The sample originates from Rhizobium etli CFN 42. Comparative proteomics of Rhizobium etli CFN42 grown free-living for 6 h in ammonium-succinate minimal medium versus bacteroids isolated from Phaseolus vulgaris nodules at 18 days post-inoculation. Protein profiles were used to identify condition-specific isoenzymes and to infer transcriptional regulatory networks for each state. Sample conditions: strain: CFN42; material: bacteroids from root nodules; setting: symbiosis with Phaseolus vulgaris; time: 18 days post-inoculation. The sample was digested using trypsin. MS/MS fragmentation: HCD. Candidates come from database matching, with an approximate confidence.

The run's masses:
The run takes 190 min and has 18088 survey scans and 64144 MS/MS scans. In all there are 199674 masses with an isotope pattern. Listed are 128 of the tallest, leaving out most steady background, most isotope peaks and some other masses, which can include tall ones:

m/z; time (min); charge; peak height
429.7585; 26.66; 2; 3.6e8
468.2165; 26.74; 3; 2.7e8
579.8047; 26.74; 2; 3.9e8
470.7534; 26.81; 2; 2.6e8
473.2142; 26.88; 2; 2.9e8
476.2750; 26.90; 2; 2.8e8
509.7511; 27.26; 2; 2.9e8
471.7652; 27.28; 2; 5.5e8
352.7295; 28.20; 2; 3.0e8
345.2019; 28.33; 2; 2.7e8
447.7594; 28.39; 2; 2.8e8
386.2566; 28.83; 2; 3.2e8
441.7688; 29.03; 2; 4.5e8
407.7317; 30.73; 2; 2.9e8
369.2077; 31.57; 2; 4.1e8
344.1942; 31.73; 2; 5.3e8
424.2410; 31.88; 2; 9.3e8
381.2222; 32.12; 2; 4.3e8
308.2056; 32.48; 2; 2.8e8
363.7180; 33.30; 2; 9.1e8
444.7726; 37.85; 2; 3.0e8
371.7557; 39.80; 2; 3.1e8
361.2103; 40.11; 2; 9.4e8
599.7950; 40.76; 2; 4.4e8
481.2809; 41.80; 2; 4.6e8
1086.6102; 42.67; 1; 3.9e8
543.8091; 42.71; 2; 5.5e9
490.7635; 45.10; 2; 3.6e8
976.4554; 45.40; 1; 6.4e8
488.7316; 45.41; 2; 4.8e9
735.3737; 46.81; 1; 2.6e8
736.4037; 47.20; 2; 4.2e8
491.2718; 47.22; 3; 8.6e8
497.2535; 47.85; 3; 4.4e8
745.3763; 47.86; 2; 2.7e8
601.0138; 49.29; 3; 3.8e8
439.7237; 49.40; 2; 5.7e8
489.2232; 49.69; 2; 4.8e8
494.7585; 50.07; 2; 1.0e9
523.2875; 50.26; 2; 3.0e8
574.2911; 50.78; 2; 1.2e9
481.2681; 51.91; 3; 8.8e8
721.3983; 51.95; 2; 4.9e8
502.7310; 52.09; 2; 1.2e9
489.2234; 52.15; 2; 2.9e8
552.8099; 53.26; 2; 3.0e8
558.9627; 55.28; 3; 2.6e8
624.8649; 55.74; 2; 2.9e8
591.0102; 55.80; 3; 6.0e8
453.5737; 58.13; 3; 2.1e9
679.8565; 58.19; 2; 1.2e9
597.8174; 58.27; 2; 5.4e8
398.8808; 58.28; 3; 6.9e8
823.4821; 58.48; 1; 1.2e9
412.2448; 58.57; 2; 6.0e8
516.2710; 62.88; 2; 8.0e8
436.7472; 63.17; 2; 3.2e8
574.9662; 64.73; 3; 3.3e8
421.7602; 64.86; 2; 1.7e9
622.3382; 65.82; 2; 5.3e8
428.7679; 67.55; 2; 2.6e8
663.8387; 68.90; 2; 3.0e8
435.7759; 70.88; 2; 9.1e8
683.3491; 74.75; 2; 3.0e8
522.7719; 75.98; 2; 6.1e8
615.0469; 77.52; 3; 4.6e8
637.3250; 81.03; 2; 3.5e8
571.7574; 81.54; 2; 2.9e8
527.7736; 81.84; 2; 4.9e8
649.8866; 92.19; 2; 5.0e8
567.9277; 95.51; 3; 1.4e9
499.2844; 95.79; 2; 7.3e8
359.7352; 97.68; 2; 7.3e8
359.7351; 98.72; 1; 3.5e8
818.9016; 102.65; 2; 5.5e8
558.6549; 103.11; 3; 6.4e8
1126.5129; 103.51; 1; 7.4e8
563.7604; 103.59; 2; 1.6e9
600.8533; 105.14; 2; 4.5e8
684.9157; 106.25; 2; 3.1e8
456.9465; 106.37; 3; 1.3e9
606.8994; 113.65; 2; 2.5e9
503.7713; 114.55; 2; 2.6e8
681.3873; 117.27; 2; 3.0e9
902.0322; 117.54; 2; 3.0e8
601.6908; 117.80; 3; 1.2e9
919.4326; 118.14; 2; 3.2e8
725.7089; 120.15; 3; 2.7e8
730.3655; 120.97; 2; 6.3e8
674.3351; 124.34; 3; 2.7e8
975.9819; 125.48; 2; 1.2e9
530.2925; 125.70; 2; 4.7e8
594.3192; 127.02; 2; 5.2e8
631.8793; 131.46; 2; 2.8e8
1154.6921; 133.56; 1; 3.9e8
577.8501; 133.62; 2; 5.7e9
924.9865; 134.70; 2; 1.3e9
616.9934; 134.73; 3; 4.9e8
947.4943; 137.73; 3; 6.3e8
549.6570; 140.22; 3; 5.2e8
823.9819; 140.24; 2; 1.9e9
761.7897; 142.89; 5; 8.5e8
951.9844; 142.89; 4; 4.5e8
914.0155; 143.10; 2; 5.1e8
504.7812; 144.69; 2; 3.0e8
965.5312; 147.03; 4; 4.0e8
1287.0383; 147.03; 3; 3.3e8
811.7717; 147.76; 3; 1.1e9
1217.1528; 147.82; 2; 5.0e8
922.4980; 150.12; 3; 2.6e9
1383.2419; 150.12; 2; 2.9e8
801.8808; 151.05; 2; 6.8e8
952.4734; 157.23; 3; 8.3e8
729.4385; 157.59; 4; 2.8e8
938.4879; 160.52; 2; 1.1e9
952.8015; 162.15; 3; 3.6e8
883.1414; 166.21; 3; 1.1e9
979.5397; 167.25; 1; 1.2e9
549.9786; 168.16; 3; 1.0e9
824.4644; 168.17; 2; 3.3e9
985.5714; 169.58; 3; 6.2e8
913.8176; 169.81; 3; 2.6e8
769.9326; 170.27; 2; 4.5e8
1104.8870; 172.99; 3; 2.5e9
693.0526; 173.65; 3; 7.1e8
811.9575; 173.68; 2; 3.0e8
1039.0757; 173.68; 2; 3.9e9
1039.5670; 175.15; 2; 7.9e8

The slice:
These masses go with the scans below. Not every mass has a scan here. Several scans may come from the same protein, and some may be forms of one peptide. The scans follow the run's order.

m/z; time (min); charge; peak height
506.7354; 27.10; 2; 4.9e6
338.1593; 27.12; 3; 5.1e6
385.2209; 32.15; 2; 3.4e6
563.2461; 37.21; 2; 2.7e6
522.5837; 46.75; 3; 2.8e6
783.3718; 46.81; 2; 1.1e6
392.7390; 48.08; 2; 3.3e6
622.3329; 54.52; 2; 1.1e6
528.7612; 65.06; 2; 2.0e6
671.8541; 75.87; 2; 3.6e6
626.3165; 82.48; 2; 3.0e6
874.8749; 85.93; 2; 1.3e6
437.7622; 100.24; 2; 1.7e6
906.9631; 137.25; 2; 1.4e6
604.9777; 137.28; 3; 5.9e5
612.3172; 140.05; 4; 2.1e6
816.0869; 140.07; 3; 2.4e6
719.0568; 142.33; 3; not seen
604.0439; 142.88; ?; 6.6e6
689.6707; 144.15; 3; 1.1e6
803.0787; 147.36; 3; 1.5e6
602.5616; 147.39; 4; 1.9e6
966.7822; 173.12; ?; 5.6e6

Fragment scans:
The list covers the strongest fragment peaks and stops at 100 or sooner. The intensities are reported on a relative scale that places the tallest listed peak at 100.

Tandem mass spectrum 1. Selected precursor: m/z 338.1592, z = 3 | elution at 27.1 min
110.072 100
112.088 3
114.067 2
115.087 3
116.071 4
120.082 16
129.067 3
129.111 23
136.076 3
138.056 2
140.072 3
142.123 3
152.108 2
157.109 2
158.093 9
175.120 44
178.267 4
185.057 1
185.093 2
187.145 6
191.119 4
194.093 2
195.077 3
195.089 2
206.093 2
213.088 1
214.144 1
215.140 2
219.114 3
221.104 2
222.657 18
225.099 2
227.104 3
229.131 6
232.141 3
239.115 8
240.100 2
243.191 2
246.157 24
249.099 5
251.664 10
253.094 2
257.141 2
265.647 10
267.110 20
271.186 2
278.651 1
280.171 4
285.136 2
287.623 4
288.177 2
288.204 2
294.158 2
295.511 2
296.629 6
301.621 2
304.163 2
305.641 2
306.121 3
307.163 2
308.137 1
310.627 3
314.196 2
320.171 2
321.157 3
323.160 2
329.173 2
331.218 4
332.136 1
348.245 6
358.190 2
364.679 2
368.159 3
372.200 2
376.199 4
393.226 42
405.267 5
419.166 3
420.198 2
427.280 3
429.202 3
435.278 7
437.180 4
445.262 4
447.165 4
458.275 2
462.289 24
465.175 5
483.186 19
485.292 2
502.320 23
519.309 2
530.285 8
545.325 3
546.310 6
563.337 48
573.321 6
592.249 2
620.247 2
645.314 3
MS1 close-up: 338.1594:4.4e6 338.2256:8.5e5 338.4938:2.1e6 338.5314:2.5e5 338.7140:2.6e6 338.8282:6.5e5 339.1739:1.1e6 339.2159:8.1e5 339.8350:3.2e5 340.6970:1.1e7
Possible sequences:
#1 HETDHFAR (confidence 99%)
From: Aminopeptidase N (pepN, Q2KAN3)
Fragment annotation: 110.072 is imm. H; 175.120 is y1; 393.226 is y3; 246.157 is y2; 267.110 is b2; 483.186 is b4; 120.082 is imm. F; 265.647 is y4++; 158.093 is y1-NH3; 239.115 is a2; 530.285 is y4; 229.131 is y2-NH3; 465.175 is b4-H2O; 249.099 is b2-H2O; 191.119 is int. FA-CO; 376.199 is y3-NH3; 112.088 is imm. R-NH3; 645.314 is y5; 219.114 is int. FA; 368.159 is b3; 429.202 is y7-H2O++; 310.627 is b5++; 253.094 is int. DH; 225.099 is int. DH-CO; 364.679 is y6-H2O++; 157.109 is y1-H2O; 620.247 is b5; 301.621 is b5-H2O++; 323.160 is y5++; 592.249 is a5; 285.136 is int. HF; 257.141 is int. HF-CO

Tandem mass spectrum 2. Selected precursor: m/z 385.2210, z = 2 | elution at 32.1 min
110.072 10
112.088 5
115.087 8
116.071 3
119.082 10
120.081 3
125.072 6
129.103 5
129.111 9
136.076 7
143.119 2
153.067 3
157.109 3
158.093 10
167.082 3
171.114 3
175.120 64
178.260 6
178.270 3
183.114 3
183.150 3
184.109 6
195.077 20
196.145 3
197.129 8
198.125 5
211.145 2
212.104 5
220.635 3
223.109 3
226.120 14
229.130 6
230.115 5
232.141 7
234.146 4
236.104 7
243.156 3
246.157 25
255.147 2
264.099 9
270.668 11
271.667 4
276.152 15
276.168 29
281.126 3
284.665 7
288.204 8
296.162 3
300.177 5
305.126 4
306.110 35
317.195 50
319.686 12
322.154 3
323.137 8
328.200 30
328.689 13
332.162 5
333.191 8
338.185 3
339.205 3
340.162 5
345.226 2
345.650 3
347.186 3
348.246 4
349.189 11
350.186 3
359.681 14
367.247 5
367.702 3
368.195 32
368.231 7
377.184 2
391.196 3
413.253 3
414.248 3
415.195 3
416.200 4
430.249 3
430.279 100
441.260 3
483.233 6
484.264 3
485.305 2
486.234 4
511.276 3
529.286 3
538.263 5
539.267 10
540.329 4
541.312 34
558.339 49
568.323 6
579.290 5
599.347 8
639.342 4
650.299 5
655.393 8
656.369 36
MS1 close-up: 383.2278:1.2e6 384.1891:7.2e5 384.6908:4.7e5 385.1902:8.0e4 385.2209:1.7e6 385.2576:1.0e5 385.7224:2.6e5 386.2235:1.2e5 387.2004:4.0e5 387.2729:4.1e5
Possible sequences:
#1 NPQLAAR (confidence 99%)
From: Aminopeptidase N (pepN, Q2KAN3)
Fragment annotation: 430.279 is y4; 175.120 is y1; 317.195 is y3; 558.339 is y5; 541.312 is y5-NH3; 328.200 is y6++; 246.157 is y2; 195.077 is b2-NH3; 226.120 is int. PQ; 319.686 is y6-NH3++; 158.093 is y1-NH3; 323.137 is b3-NH3; 655.393 is y6; 184.109 is a2; 229.130 is y2-NH3; 212.104 is b2; 198.125 is int. PQ-CO; 340.162 is b3; 112.088 is imm. R-NH3; 322.154 is b3-H2O; 339.205 is int. PQL; 413.253 is y4-NH3; 157.109 is y1-H2O

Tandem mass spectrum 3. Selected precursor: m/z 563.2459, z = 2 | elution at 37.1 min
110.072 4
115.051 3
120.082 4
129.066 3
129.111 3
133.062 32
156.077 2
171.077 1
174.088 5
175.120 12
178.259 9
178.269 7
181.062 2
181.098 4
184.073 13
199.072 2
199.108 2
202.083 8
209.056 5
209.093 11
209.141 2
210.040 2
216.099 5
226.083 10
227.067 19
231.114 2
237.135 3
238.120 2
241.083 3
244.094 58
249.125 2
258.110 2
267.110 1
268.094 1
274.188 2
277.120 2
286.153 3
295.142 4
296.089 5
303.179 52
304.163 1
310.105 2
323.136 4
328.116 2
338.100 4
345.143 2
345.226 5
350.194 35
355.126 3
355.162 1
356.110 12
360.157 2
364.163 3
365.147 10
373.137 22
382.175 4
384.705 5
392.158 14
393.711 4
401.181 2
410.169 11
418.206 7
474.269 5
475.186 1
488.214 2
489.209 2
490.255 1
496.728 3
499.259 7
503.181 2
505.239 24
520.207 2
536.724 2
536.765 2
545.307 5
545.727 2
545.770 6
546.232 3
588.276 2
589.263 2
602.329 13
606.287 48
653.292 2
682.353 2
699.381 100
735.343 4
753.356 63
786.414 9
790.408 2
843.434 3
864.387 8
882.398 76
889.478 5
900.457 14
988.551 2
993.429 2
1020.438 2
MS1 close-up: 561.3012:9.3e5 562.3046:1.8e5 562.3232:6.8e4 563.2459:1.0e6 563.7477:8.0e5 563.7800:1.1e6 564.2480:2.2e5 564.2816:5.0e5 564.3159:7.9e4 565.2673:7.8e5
Possible sequences:
#1 DQEFTSDQR (confidence 99%)
From: Aminopeptidase N (pepN, Q2KAN3)
Fragment annotation: 882.398 is y7; 753.356 is y6; 244.094 is b2; 303.179 is y2; 606.287 is y5; 505.239 is y4; 373.137 is b3; 227.067 is b2-NH3; 175.120 is y1; 356.110 is b3-NH3; 226.083 is b2-H2O; 864.387 is y7-H2O; 418.206 is y3; 216.099 is a2; 120.082 is imm. F; 735.343 is y6-H2O; 286.153 is y2-NH3; 496.728 is y8-H2O++; 355.126 is b3-H2O; 503.181 is b4-NH3; 249.125 is int. FT; 488.214 is y4-NH3; 520.207 is b4; 401.181 is y3-NH3; 231.114 is int. FT-H2O; 993.429 is y8-NH3; 258.110 is int. QE; 345.143 is a3; 588.276 is y5-H2O; 589.263 is y5-NH3; 277.120 is int. EF
Likely interfering peptide: EPGGSPGAEAVR [z=2] - 274.188 is y2; 345.226 is y3; 474.269 is y4; 545.307 is y5; 602.329 is y6; 653.292 is b8; 699.381 is y7; 786.414 is y8; 843.434 is y9; 900.457 is y10

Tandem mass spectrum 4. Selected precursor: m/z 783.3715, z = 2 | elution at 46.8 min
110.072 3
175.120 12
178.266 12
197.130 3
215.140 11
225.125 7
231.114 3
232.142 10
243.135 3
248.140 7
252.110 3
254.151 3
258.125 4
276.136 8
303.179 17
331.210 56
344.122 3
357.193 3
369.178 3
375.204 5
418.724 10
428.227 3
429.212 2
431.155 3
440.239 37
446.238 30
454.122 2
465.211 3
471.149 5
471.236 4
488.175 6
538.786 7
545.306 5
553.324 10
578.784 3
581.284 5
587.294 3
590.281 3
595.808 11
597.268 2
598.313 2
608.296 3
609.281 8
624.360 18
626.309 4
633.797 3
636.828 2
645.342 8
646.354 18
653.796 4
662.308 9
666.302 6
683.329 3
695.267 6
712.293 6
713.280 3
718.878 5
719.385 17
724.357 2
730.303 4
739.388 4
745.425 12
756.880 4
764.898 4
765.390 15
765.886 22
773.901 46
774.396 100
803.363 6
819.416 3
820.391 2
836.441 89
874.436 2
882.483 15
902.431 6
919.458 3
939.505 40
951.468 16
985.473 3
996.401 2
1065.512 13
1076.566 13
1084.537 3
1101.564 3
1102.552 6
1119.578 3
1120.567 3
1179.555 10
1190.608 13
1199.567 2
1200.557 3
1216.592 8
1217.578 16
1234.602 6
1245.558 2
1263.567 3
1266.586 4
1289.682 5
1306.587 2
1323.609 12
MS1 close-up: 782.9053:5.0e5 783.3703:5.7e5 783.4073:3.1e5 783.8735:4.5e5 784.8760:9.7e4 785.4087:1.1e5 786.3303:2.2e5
Possible sequences:
#1 ELGSNNDPDAIHAGR (confidence 99%)
From: Aminopeptidase N (pepN, Q2KAN3)
Fragment annotation: 836.441 is y8; 440.239 is y4; 624.360 is y6; 303.179 is y3; 951.468 is y9; 1065.512 is y10; 175.120 is y1; 1323.609 is y13; 215.140 is a2; 232.142 is y2; 553.324 is y5; 418.724 is y8++; 1179.555 is y11; 662.308 is y13++; 225.125 is b2-H2O; 712.293 is b7-H2O; 739.388 is y7; 1266.586 is y12; 653.796 is y13-NH3++; 730.303 is b7; 110.072 is imm. H; 713.280 is b7-NH3; 1263.567 is b12; 344.122 is int. NND; 431.155 is int. SNND; 243.135 is b2; 590.281 is y11++; 369.178 is b4-H2O; 633.797 is y12++; 819.416 is y8-NH3; 1245.558 is b12-H2O; 1306.587 is y13-NH3; 597.268 is b6-H2O; 996.401 is b10-NH3

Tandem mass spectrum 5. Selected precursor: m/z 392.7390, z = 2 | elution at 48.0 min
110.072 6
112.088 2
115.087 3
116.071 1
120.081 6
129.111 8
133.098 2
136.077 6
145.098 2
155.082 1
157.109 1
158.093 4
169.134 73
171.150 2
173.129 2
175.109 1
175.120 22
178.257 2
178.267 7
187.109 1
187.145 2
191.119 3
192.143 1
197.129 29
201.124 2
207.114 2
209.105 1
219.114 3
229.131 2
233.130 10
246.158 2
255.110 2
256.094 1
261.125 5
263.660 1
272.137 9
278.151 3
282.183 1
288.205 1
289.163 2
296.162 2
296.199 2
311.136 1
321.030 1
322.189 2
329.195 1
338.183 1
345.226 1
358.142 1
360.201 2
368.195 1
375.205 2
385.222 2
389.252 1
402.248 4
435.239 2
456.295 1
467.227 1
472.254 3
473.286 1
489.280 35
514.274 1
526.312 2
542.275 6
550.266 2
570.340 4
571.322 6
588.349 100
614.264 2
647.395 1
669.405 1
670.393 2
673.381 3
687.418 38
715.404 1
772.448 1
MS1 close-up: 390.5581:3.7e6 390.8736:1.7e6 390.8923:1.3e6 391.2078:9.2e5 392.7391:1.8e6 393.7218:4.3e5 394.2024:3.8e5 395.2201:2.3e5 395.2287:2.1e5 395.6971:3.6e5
Possible sequences:
#1 PVVSINR (confidence 99%)
From: Aminopeptidase N (pepN, Q2KAN3)
Fragment annotation: 588.349 is y5; 169.134 is a2; 687.418 is y6; 489.280 is y4; 197.129 is b2; 175.120 is y1; 272.137 is y2-NH3; 571.322 is y5-NH3; 158.093 is y1-NH3; 570.340 is y5-H2O; 402.248 is y3; 472.254 is y4-NH3; 296.199 is b3; 385.222 is y3-NH3; 173.129 is int. SI-CO; 289.163 is y2; 201.124 is int. SI; 112.088 is imm. R-NH3; 670.393 is y6-NH3; 669.405 is y6-H2O; 157.109 is y1-H2O; 187.109 is int. VS

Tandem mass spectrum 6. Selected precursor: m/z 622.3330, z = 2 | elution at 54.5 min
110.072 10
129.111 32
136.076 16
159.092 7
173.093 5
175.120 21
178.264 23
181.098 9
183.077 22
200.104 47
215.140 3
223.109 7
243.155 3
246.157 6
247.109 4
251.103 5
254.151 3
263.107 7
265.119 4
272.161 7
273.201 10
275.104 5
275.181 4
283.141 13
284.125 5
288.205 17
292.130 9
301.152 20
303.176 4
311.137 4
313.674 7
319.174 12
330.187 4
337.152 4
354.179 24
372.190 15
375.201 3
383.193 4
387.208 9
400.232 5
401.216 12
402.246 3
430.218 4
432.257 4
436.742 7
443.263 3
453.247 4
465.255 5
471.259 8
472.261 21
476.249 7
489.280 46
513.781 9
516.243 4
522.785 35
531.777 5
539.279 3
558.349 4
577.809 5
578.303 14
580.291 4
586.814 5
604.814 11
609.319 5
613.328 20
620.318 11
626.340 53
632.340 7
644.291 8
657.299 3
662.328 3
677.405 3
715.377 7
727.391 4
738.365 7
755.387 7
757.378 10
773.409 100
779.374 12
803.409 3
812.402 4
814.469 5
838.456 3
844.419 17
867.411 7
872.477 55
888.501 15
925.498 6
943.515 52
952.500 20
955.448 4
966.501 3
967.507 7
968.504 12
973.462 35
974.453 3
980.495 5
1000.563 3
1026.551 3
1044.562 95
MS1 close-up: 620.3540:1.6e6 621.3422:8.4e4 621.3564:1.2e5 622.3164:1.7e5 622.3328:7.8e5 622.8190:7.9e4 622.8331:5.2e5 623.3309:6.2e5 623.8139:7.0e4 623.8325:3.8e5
Possible sequences:
#1 AQTAVFHGIGSR (confidence 99%)
From: Aminopeptidase N (pepN, Q2KAN3)
Fragment annotation: 773.409 is y7; 1044.562 is y10; 872.477 is y8; 626.340 is y6; 943.515 is y9; 200.104 is b2; 489.280 is y5; 522.785 is y10++; 354.179 is b4-H2O; 183.077 is b2-NH3; 472.261 is y9++; 175.120 is y1; 613.328 is precursor-H2O++; 301.152 is b3; 372.190 is b4; 578.303 is y11-NH3++; 283.141 is b3-H2O; 319.174 is y3; 110.072 is imm. H; 513.781 is y10-H2O++; 387.208 is y7++; 471.259 is b5; 738.365 is b7-NH3; 272.161 is int. TAV; 436.742 is y8++; 755.387 is b7; 313.674 is y6++; 925.498 is b9; 577.809 is y11-H2O++; 586.814 is y11++; 173.093 is int. TA; 609.319 is y6-NH3; 284.125 is b3-NH3; 453.247 is b5-H2O; 432.257 is y4; 727.391 is a7; 812.402 is b8; 443.263 is a5; 1026.551 is y10-H2O; 254.151 is int. TAV-H2O

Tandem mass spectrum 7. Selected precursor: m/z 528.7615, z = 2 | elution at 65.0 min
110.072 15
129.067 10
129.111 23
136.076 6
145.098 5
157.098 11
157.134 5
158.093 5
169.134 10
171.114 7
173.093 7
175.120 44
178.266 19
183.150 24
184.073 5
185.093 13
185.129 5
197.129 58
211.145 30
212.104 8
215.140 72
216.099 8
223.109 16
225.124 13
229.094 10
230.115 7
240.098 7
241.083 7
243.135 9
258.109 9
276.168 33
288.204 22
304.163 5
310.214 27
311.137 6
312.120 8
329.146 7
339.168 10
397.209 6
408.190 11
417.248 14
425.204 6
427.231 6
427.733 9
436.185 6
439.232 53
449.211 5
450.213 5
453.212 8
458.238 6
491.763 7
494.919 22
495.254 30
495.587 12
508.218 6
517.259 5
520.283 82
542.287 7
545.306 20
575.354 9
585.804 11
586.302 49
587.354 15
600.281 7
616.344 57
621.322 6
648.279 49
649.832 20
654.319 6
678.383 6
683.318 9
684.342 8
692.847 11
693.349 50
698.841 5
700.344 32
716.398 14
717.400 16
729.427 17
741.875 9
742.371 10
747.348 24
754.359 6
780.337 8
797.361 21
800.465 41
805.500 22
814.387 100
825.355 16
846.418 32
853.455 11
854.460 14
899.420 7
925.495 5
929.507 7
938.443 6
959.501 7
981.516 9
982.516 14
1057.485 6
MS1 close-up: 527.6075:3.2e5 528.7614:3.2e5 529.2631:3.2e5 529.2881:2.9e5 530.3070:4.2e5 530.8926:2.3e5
Possible sequences:
#1 EINNFYTR (confidence 99%)
From: Aminopeptidase N (pepN, Q2KAN3)
Fragment annotation: 814.387 is y6; 215.140 is a2; 439.232 is y3; 586.302 is y4; 175.120 is y1; 276.168 is y2; 700.344 is y5; 797.361 is y6-NH3; 225.124 is b2-H2O; 339.168 is b3-H2O; 243.135 is b2; 683.318 is y5-NH3; 453.212 is b4-H2O; 600.281 is b5-H2O; 136.076 is imm. Y; 158.093 is y1-NH3
Likely interfering peptide: QEALAQLER [z=2] - 258.109 is b2; 304.163 is y2; 329.146 is b3; 417.248 is y3; 545.306 is y4; 616.344 is y5; 729.427 is y6; 800.465 is y7; 929.507 is y8

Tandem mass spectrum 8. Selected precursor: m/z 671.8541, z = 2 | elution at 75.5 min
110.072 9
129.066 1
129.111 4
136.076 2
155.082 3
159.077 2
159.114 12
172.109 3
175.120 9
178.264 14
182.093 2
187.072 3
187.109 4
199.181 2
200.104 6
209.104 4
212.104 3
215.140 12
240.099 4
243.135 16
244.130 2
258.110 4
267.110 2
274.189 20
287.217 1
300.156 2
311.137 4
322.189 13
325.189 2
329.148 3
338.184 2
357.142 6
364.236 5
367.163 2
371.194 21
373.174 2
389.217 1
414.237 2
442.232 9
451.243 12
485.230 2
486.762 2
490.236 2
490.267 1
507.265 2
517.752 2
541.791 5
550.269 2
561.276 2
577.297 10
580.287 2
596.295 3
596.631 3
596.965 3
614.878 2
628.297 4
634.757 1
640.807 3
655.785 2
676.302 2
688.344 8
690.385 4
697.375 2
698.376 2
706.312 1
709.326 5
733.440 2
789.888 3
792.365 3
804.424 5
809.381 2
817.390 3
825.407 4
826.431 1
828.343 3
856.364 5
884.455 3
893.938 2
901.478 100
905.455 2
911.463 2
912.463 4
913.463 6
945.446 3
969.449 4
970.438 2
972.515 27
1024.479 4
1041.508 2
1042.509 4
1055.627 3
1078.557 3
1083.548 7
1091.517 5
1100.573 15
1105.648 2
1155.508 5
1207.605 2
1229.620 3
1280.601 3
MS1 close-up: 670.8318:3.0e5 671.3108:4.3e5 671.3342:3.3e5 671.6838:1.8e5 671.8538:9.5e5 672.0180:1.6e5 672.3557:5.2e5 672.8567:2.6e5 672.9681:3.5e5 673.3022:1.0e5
Possible sequences:
#1 IEQAPNLSTDVR (confidence 99%)
From: Aminopeptidase N (pepN, Q2KAN3)
Fragment annotation: 901.478 is y8; 972.515 is y9; 371.194 is b3; 274.189 is y2; 243.135 is b2; 1100.573 is y10; 215.140 is a2; 451.243 is y8++; 577.297 is y5; 175.120 is y1; 442.232 is b4; 1083.548 is y10-NH3; 200.104 is int. QA; 804.424 is y7; 541.791 is y10-H2O++; 240.099 is int. EQ-H2O; 258.110 is int. EQ; 690.385 is y6; 311.137 is int. EQA-H2O; 628.297 is int. PNLSTD; 329.148 is int. EQA; 172.109 is int. QA-CO; 884.455 is y8-NH3; 212.104 is int. PN; 1229.620 is y11; 325.189 is int. PNL; 486.762 is y9++; 414.237 is a4; 490.267 is y4; 389.217 is y3
Likely interfering peptide: SVGELM(+15.99)ENQYR [z=2] - 187.109 is b2; 244.130 is b3; 338.184 is y2; 373.174 is b4; 580.287 is y4; 709.326 is y5; 856.364 is y6; 969.449 is y7; 1155.508 is y9

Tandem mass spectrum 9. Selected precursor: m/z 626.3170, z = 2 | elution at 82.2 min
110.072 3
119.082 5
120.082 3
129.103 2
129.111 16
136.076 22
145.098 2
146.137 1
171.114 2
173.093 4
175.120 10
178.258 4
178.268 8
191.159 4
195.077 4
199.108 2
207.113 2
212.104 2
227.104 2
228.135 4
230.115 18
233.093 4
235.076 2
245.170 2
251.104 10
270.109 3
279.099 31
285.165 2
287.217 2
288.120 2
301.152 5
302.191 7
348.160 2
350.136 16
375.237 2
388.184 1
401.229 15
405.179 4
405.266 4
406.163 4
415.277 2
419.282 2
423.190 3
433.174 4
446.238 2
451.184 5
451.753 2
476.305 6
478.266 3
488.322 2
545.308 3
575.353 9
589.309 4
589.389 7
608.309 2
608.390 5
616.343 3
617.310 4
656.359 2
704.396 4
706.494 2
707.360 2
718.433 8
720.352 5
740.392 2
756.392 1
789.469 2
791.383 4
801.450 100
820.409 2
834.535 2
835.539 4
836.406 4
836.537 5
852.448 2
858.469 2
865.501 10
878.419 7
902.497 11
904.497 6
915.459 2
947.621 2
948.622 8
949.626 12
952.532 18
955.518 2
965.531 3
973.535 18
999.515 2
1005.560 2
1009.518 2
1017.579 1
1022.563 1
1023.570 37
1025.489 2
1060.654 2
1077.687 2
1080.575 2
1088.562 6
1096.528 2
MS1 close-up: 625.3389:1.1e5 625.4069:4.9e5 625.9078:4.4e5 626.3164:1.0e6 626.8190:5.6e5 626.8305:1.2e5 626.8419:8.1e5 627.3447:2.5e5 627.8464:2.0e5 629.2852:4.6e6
Possible sequences:
#1 YDATPESLTVR (confidence 99%)
From: Aminopeptidase N (pepN, Q2KAN3)
Fragment annotation: 801.450 is y7; 279.099 is b2; 136.076 is imm. Y; 973.535 is y9; 350.136 is b3; 401.229 is y7++; 902.497 is y8; 251.104 is a2; 175.120 is y1; 575.353 is y5; 1088.562 is y10; 451.184 is b4; 433.174 is b4-H2O; 704.396 is y6; 173.093 is int. AT; 617.310 is precursor-H2O++; 478.266 is y9-H2O++; 423.190 is a4; 270.109 is int. DAT-H2O; 145.098 is int. AT-CO; 288.120 is int. DAT; 171.114 is int. TP-CO; 955.518 is y9-H2O; 375.237 is y3; 451.753 is y8++; 488.322 is y4; 227.104 is int. PE; 199.108 is int. TP

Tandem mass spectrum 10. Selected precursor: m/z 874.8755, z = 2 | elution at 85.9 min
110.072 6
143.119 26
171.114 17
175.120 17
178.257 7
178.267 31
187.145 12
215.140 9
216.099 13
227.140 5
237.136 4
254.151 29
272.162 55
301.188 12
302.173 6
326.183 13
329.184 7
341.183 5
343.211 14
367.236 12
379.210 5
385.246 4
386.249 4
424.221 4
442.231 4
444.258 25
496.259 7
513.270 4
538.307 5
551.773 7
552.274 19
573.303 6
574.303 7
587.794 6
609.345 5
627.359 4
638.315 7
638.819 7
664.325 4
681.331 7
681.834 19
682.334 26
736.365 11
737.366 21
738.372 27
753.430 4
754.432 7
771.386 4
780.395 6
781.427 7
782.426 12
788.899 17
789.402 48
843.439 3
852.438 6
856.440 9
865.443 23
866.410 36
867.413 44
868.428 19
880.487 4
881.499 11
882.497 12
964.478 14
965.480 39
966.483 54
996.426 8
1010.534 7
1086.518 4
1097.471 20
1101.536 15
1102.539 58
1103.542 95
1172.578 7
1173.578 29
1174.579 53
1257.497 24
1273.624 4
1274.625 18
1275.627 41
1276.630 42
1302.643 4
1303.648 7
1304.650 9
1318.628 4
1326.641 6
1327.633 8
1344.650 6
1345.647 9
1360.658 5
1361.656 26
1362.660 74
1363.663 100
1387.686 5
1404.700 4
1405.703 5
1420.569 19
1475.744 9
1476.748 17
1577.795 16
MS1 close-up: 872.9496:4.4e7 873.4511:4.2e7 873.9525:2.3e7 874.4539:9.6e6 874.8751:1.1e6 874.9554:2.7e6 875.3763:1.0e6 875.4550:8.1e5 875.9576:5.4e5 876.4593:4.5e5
Possible sequences:
#1 TGGIYC(+57.02)TQC(+57.02)EAEGFR (confidence 90%)
From: Aminopeptidase N (pepN, Q2KAN3)
Fragment annotation: 1257.497 is y10; 1097.471 is y9; 1420.569 is y11; 175.120 is y1; 216.099 is b3; 301.188 is a4; 996.426 is y8; 329.184 is b4; 379.210 is y3

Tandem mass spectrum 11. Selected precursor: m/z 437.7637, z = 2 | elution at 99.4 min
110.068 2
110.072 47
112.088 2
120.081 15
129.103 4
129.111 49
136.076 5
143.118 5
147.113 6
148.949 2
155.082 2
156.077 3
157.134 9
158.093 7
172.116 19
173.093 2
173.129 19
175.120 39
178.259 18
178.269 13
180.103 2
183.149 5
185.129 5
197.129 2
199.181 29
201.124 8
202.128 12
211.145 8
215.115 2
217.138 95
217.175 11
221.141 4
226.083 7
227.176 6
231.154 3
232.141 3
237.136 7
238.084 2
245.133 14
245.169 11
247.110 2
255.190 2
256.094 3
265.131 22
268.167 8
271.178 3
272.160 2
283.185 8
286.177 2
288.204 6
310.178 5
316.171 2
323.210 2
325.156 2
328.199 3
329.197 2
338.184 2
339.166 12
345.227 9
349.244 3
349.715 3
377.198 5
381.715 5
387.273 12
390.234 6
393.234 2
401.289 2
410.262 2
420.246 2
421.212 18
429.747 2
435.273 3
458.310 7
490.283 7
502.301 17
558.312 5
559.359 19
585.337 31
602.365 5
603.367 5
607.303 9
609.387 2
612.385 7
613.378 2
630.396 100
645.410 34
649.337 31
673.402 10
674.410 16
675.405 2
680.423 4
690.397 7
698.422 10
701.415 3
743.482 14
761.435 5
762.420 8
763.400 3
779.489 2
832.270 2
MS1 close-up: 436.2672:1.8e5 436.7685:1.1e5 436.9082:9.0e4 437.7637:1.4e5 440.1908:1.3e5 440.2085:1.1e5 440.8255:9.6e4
Possible sequences:
#1 MIATLLGR (confidence 99%)
From: Aminopeptidase N (pepN, Q2KAN3)
Fragment annotation: 630.396 is y6; 217.138 is a2; 175.120 is y1; 559.359 is y5; 245.133 is b2; 743.482 is y7; 345.227 is y3; 268.167 is int. IAT-H2O; 458.310 is y4; 612.385 is y6-H2O; 158.093 is y1-NH3; 232.141 is y2; 328.199 is y3-NH3; 271.178 is y5-H2O++; 316.171 is b3; 286.177 is int. IAT; 215.115 is y2-NH3; 112.088 is imm. R-NH3

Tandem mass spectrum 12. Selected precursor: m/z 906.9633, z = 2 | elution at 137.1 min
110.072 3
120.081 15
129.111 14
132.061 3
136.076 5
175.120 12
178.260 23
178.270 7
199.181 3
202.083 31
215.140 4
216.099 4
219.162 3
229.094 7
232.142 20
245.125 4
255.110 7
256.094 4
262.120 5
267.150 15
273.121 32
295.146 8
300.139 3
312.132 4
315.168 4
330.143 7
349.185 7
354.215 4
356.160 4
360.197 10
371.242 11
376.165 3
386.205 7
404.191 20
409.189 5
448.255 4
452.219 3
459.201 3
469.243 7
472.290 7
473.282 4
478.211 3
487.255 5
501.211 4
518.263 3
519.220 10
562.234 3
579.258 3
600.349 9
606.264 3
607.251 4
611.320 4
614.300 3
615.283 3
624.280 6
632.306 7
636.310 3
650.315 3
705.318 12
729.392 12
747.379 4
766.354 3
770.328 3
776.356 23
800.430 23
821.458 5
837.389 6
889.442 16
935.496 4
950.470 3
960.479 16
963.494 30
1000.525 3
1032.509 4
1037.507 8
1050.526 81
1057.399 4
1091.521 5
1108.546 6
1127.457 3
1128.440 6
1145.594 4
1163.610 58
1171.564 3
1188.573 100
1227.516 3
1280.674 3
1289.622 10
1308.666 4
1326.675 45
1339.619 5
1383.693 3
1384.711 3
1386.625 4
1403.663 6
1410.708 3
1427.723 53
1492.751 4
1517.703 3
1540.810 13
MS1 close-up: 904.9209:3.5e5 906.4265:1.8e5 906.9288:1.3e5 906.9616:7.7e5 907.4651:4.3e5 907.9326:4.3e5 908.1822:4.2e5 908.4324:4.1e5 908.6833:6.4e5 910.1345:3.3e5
Possible sequences:
#1 NSALTYLSYAEQTPVR (confidence 99%)
From: Aminopeptidase N (pepN, Q2KAN3)
Fragment annotation: 1050.526 is y9; 1163.610 is y10; 1427.723 is y12; 1326.675 is y11; 273.121 is b3; 202.083 is b2; 963.494 is y8; 800.430 is y7; 1540.810 is y13; 175.120 is y1; 729.392 is y6; 371.242 is y3; 600.349 is y5; 472.290 is y4; 469.243 is b5-H2O; 255.110 is b3-H2O; 632.306 is b6-H2O; 386.205 is b4; 136.076 is imm. Y; 487.255 is b5; 245.125 is a3; 256.094 is b3-NH3; 354.215 is y3-NH3; 215.140 is int. LT; 1308.666 is y11-H2O; 1145.594 is y10-H2O; 1032.509 is y9-H2O; 650.315 is b6; 1410.708 is y12-NH3
Likely interfering peptide: FFNNTPMAIASVDGDGR [z=2] - 232.142 is y2; 295.146 is b2; 404.191 is y4; 409.189 is b3; 519.220 is y5; 624.280 is b5; 705.318 is y7; 776.356 is y8; 889.442 is y9; 960.479 is y10; 1091.521 is y11; 1188.573 is y12; 1289.622 is y13; 1403.663 is y14; 1517.703 is y15

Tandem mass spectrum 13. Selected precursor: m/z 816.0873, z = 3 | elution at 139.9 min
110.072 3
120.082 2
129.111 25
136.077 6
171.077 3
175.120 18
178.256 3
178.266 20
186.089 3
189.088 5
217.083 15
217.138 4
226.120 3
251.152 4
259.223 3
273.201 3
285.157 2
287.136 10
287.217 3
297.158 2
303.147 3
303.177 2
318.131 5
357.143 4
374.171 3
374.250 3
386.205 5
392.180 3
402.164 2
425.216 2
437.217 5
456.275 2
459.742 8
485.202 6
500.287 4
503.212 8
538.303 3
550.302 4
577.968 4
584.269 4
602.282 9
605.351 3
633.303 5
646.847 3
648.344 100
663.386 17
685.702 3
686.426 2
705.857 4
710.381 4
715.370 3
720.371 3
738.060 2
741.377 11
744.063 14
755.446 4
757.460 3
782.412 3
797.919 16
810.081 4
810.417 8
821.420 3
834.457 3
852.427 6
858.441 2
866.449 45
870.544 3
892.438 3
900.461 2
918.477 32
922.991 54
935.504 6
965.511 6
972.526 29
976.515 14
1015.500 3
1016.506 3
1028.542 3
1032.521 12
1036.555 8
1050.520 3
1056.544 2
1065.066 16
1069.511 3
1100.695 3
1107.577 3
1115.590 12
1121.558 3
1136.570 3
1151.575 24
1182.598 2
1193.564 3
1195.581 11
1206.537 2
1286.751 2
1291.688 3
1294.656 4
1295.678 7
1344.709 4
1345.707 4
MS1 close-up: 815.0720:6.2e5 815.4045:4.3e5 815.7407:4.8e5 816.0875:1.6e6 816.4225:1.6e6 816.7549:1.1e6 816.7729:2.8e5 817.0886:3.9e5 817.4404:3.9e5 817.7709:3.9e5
Possible sequences:
#1 TDTGQVIHLADYRPTDFVLER (confidence 99%)
From: Aminopeptidase N (pepN, Q2KAN3)
Fragment annotation: 648.344 is y10++; 922.991 is y15++; 866.449 is y14++; 972.526 is y16++; 1151.575 is b11; 175.120 is y1; 663.386 is y5; 797.919 is y13++; 1065.066 is y18++; 217.083 is b2; 744.063 is y19+++; 976.515 is y8; 1115.590 is y19++; 741.377 is y12++; 287.136 is y2-NH3; 602.282 is b6; 503.212 is b5; 810.417 is precursor-NH3+++; 1036.555 is b10; 1295.678 is y10; 852.427 is b8; 136.077 is imm. Y; 485.202 is b5-H2O; 965.511 is b9; 437.217 is int. HLAD; 189.088 is a2; 318.131 is b3; 386.205 is int. TGQV; 710.381 is y18+++; 584.269 is b6-H2O; 705.857 is y11++; 810.081 is precursor-H2O+++; 251.152 is int. IH; 357.143 is b4-H2O; 892.438 is b16++; 1136.570 is b20++; 1015.500 is b18++; 186.089 is int. GQ; 715.370 is b7; 110.072 is imm. H; 1056.544 is y18-NH3++; 285.157 is int. GQV; 120.082 is imm. F; 402.164 is int. DTGQ

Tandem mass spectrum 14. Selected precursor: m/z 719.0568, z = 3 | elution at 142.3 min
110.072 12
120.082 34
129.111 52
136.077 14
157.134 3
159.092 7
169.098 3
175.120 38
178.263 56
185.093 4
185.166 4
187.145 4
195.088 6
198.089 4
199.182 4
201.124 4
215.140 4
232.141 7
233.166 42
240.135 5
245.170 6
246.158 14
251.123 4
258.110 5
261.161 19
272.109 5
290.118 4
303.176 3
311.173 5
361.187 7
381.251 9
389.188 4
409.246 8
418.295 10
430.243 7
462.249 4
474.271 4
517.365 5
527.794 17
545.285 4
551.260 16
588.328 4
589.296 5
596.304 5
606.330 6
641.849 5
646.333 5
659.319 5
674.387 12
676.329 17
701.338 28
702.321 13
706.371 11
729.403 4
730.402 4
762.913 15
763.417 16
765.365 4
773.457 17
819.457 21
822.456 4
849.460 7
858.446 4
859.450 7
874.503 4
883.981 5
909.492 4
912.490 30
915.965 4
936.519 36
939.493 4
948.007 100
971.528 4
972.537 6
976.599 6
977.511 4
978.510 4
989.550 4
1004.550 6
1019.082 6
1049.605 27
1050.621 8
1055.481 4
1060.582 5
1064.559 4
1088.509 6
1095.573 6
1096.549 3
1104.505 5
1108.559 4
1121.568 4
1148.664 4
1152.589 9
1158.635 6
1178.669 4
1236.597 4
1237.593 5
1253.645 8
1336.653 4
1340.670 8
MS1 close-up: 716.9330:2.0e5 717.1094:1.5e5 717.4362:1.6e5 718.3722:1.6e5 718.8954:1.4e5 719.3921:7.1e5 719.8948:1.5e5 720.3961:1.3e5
Possible sequences:
#1 FLAGEILEIDERNPQLAAR (confidence 99%)
From: Aminopeptidase N (pepN, Q2KAN3)
Fragment annotation: 948.007 is y17++; 233.166 is a2; 175.120 is y1; 120.082 is imm. F; 912.490 is y16++; 819.457 is y14++; 261.161 is b2; 527.794 is y9++; 763.417 is y13++ isotope; 762.913 is y13++; 246.158 is y2; 706.371 is y12++; 1152.589 is y10-NH3; 1004.550 is y18++; 883.981 is y15++; 641.849 is y11++; 258.110 is int. AGE; 939.493 is y17-NH3++

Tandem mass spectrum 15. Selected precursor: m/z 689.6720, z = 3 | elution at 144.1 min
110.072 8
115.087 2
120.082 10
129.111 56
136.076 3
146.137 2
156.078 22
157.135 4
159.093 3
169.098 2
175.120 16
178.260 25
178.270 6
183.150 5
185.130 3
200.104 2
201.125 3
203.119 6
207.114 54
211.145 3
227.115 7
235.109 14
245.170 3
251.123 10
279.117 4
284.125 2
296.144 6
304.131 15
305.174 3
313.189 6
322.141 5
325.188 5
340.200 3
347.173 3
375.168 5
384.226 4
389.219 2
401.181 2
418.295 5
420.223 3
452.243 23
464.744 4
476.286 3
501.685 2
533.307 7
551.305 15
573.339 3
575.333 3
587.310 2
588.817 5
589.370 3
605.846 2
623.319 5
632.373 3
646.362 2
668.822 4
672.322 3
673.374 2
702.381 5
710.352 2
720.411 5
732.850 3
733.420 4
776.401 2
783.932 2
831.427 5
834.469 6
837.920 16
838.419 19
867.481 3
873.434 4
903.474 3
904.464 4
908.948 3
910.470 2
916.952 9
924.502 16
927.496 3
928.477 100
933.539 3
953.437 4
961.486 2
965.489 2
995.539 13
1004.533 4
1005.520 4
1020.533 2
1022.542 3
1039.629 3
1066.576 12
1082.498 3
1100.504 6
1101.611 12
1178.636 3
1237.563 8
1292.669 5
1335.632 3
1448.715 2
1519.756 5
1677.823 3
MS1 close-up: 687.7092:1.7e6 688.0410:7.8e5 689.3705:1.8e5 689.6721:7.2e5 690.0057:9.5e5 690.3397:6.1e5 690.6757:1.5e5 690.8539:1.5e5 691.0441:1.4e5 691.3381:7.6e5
Possible sequences:
#1 SFSAPINLHFDQSPADLAH (confidence 99%)
From: Aminopeptidase N (pepN, Q2KAN3)
Fragment annotation: 207.114 is a2; 156.078 is y1; 838.419 is y15++ isotope; 837.920 is y15++; 304.131 is b3-H2O; 235.109 is b2; 120.082 is imm. F; 916.952 is y17++; 1237.563 is y11; 110.072 is imm. H; 227.115 is y2; 1100.504 is y10; 375.168 is b4-H2O; 322.141 is b3; 623.319 is y6; 325.188 is int. PIN; 873.434 is y16++; 953.437 is y9; 340.200 is y3; 575.333 is int. PINLH; 732.850 is y13++; 1082.498 is y10-H2O; 710.352 is y7; 284.125 is int. PAD

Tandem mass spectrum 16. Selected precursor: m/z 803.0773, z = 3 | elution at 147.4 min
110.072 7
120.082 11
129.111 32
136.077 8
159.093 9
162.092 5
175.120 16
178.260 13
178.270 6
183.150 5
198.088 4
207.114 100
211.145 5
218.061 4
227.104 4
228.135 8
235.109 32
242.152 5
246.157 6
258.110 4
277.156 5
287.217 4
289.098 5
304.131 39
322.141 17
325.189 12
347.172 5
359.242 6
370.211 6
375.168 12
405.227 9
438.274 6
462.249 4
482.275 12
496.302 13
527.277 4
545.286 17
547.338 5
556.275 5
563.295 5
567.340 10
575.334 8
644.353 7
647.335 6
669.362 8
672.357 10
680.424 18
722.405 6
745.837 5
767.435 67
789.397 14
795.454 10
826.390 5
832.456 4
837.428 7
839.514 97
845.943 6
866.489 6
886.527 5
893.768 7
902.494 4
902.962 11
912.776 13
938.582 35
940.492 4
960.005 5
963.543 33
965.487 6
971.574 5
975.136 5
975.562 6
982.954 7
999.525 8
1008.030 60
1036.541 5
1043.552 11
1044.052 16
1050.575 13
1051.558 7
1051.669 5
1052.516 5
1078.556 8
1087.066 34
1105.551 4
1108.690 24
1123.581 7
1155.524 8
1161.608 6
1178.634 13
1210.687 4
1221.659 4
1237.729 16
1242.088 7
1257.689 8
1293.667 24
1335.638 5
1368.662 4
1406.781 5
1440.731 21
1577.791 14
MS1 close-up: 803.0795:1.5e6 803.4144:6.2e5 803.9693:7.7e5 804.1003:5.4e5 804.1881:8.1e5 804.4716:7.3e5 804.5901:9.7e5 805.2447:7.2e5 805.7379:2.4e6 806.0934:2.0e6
Compared with scan 15, this peptide measures about 340.22 Da heavier. Shared peaks include scan 15's b2 and b3. Shifted by that mass: scan 15's y1 to 496.302 (y4 here), y2 to 567.340 (y5 here), y3 to 680.424 (y6 here), y6 to 963.543 (y9 here), y7 to 1050.575 (y10 here).
Possible sequences:
#1 SFSAPINLHFDQSPADLAHLAR (confidence 99%)
From: Aminopeptidase N (pepN, Q2KAN3)
Fragment annotation: 207.114 is a2; 1008.030 is y18++; 304.131 is b3-H2O; 1087.066 is y20++; 963.543 is y9; 235.109 is b2; 1293.667 is y12; 1440.731 is y13; 680.424 is y6; 322.141 is b3; 175.120 is y1; 1044.052 is y19++ isotope; 1577.791 is y14; 789.397 is y14++; 1050.575 is y10; 496.302 is y4; 1178.634 is y11; 375.168 is b4-H2O; 482.275 is y9++; 325.189 is int. PIN; 1043.552 is y19++; 120.082 is imm. F; 902.962 is y16++; 567.340 is y5; 795.454 is y7; 228.135 is int. IN; 575.334 is int. PINLH; 999.525 is y18-NH3++; 1078.556 is y20-NH3++; 837.428 is y15-NH3++; 110.072 is imm. H; 866.489 is y8; 1161.608 is y11-NH3; 359.242 is y3; 722.405 is int. PINLHF; 647.335 is y12++; 246.157 is y2; 438.274 is int. PINL; 845.943 is y15++; 183.150 is int. PI-CO; 211.145 is int. PI

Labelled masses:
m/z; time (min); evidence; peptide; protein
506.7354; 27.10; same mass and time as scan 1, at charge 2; HETDHFAR; pepN
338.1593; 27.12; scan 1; HETDHFAR; pepN
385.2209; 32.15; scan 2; NPQLAAR; pepN
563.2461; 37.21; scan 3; DQEFTSDQR; pepN
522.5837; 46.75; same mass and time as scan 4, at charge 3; ELGSNNDPDAIHAGR; pepN
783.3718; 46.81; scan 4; ELGSNNDPDAIHAGR; pepN
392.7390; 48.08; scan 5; PVVSINR; pepN
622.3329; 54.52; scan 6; AQTAVFHGIGSR; pepN
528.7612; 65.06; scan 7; EINNFYTR; pepN
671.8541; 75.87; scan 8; IEQAPNLSTDVR; pepN
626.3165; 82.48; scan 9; YDATPESLTVR; pepN
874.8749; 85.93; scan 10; TGGIYC(+57.02)TQC(+57.02)EAEGFR; pepN
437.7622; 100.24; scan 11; MIATLLGR; pepN
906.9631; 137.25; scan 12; NSALTYLSYAEQTPVR; pepN
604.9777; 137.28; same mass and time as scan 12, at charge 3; NSALTYLSYAEQTPVR; pepN
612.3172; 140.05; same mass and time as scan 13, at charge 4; TDTGQVIHLADYRPTDFVLER; pepN
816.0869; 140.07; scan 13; TDTGQVIHLADYRPTDFVLER; pepN
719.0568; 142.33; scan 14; FLAGEILEIDERNPQLAAR; pepN
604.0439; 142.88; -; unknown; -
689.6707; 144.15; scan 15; SFSAPINLHFDQSPADLAH; pepN
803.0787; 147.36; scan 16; SFSAPINLHFDQSPADLAHLAR; pepN
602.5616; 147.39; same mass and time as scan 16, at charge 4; SFSAPINLHFDQSPADLAHLAR; pepN
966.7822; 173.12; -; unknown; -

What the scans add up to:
- Scans 1, 2, 3, 4, 5, 6, 7, 8, 9, 10, 11, 12, 13, 14, 15 and 16: 16 peptides of Aminopeptidase N (pepN, Q2KAN3). These scans cover residues 3-23, 79-89, 119-133, 334-342, 378-385, 397-404, 525-573, 637-651, 693-708, 818-836 and 862-873 of its 882 residues.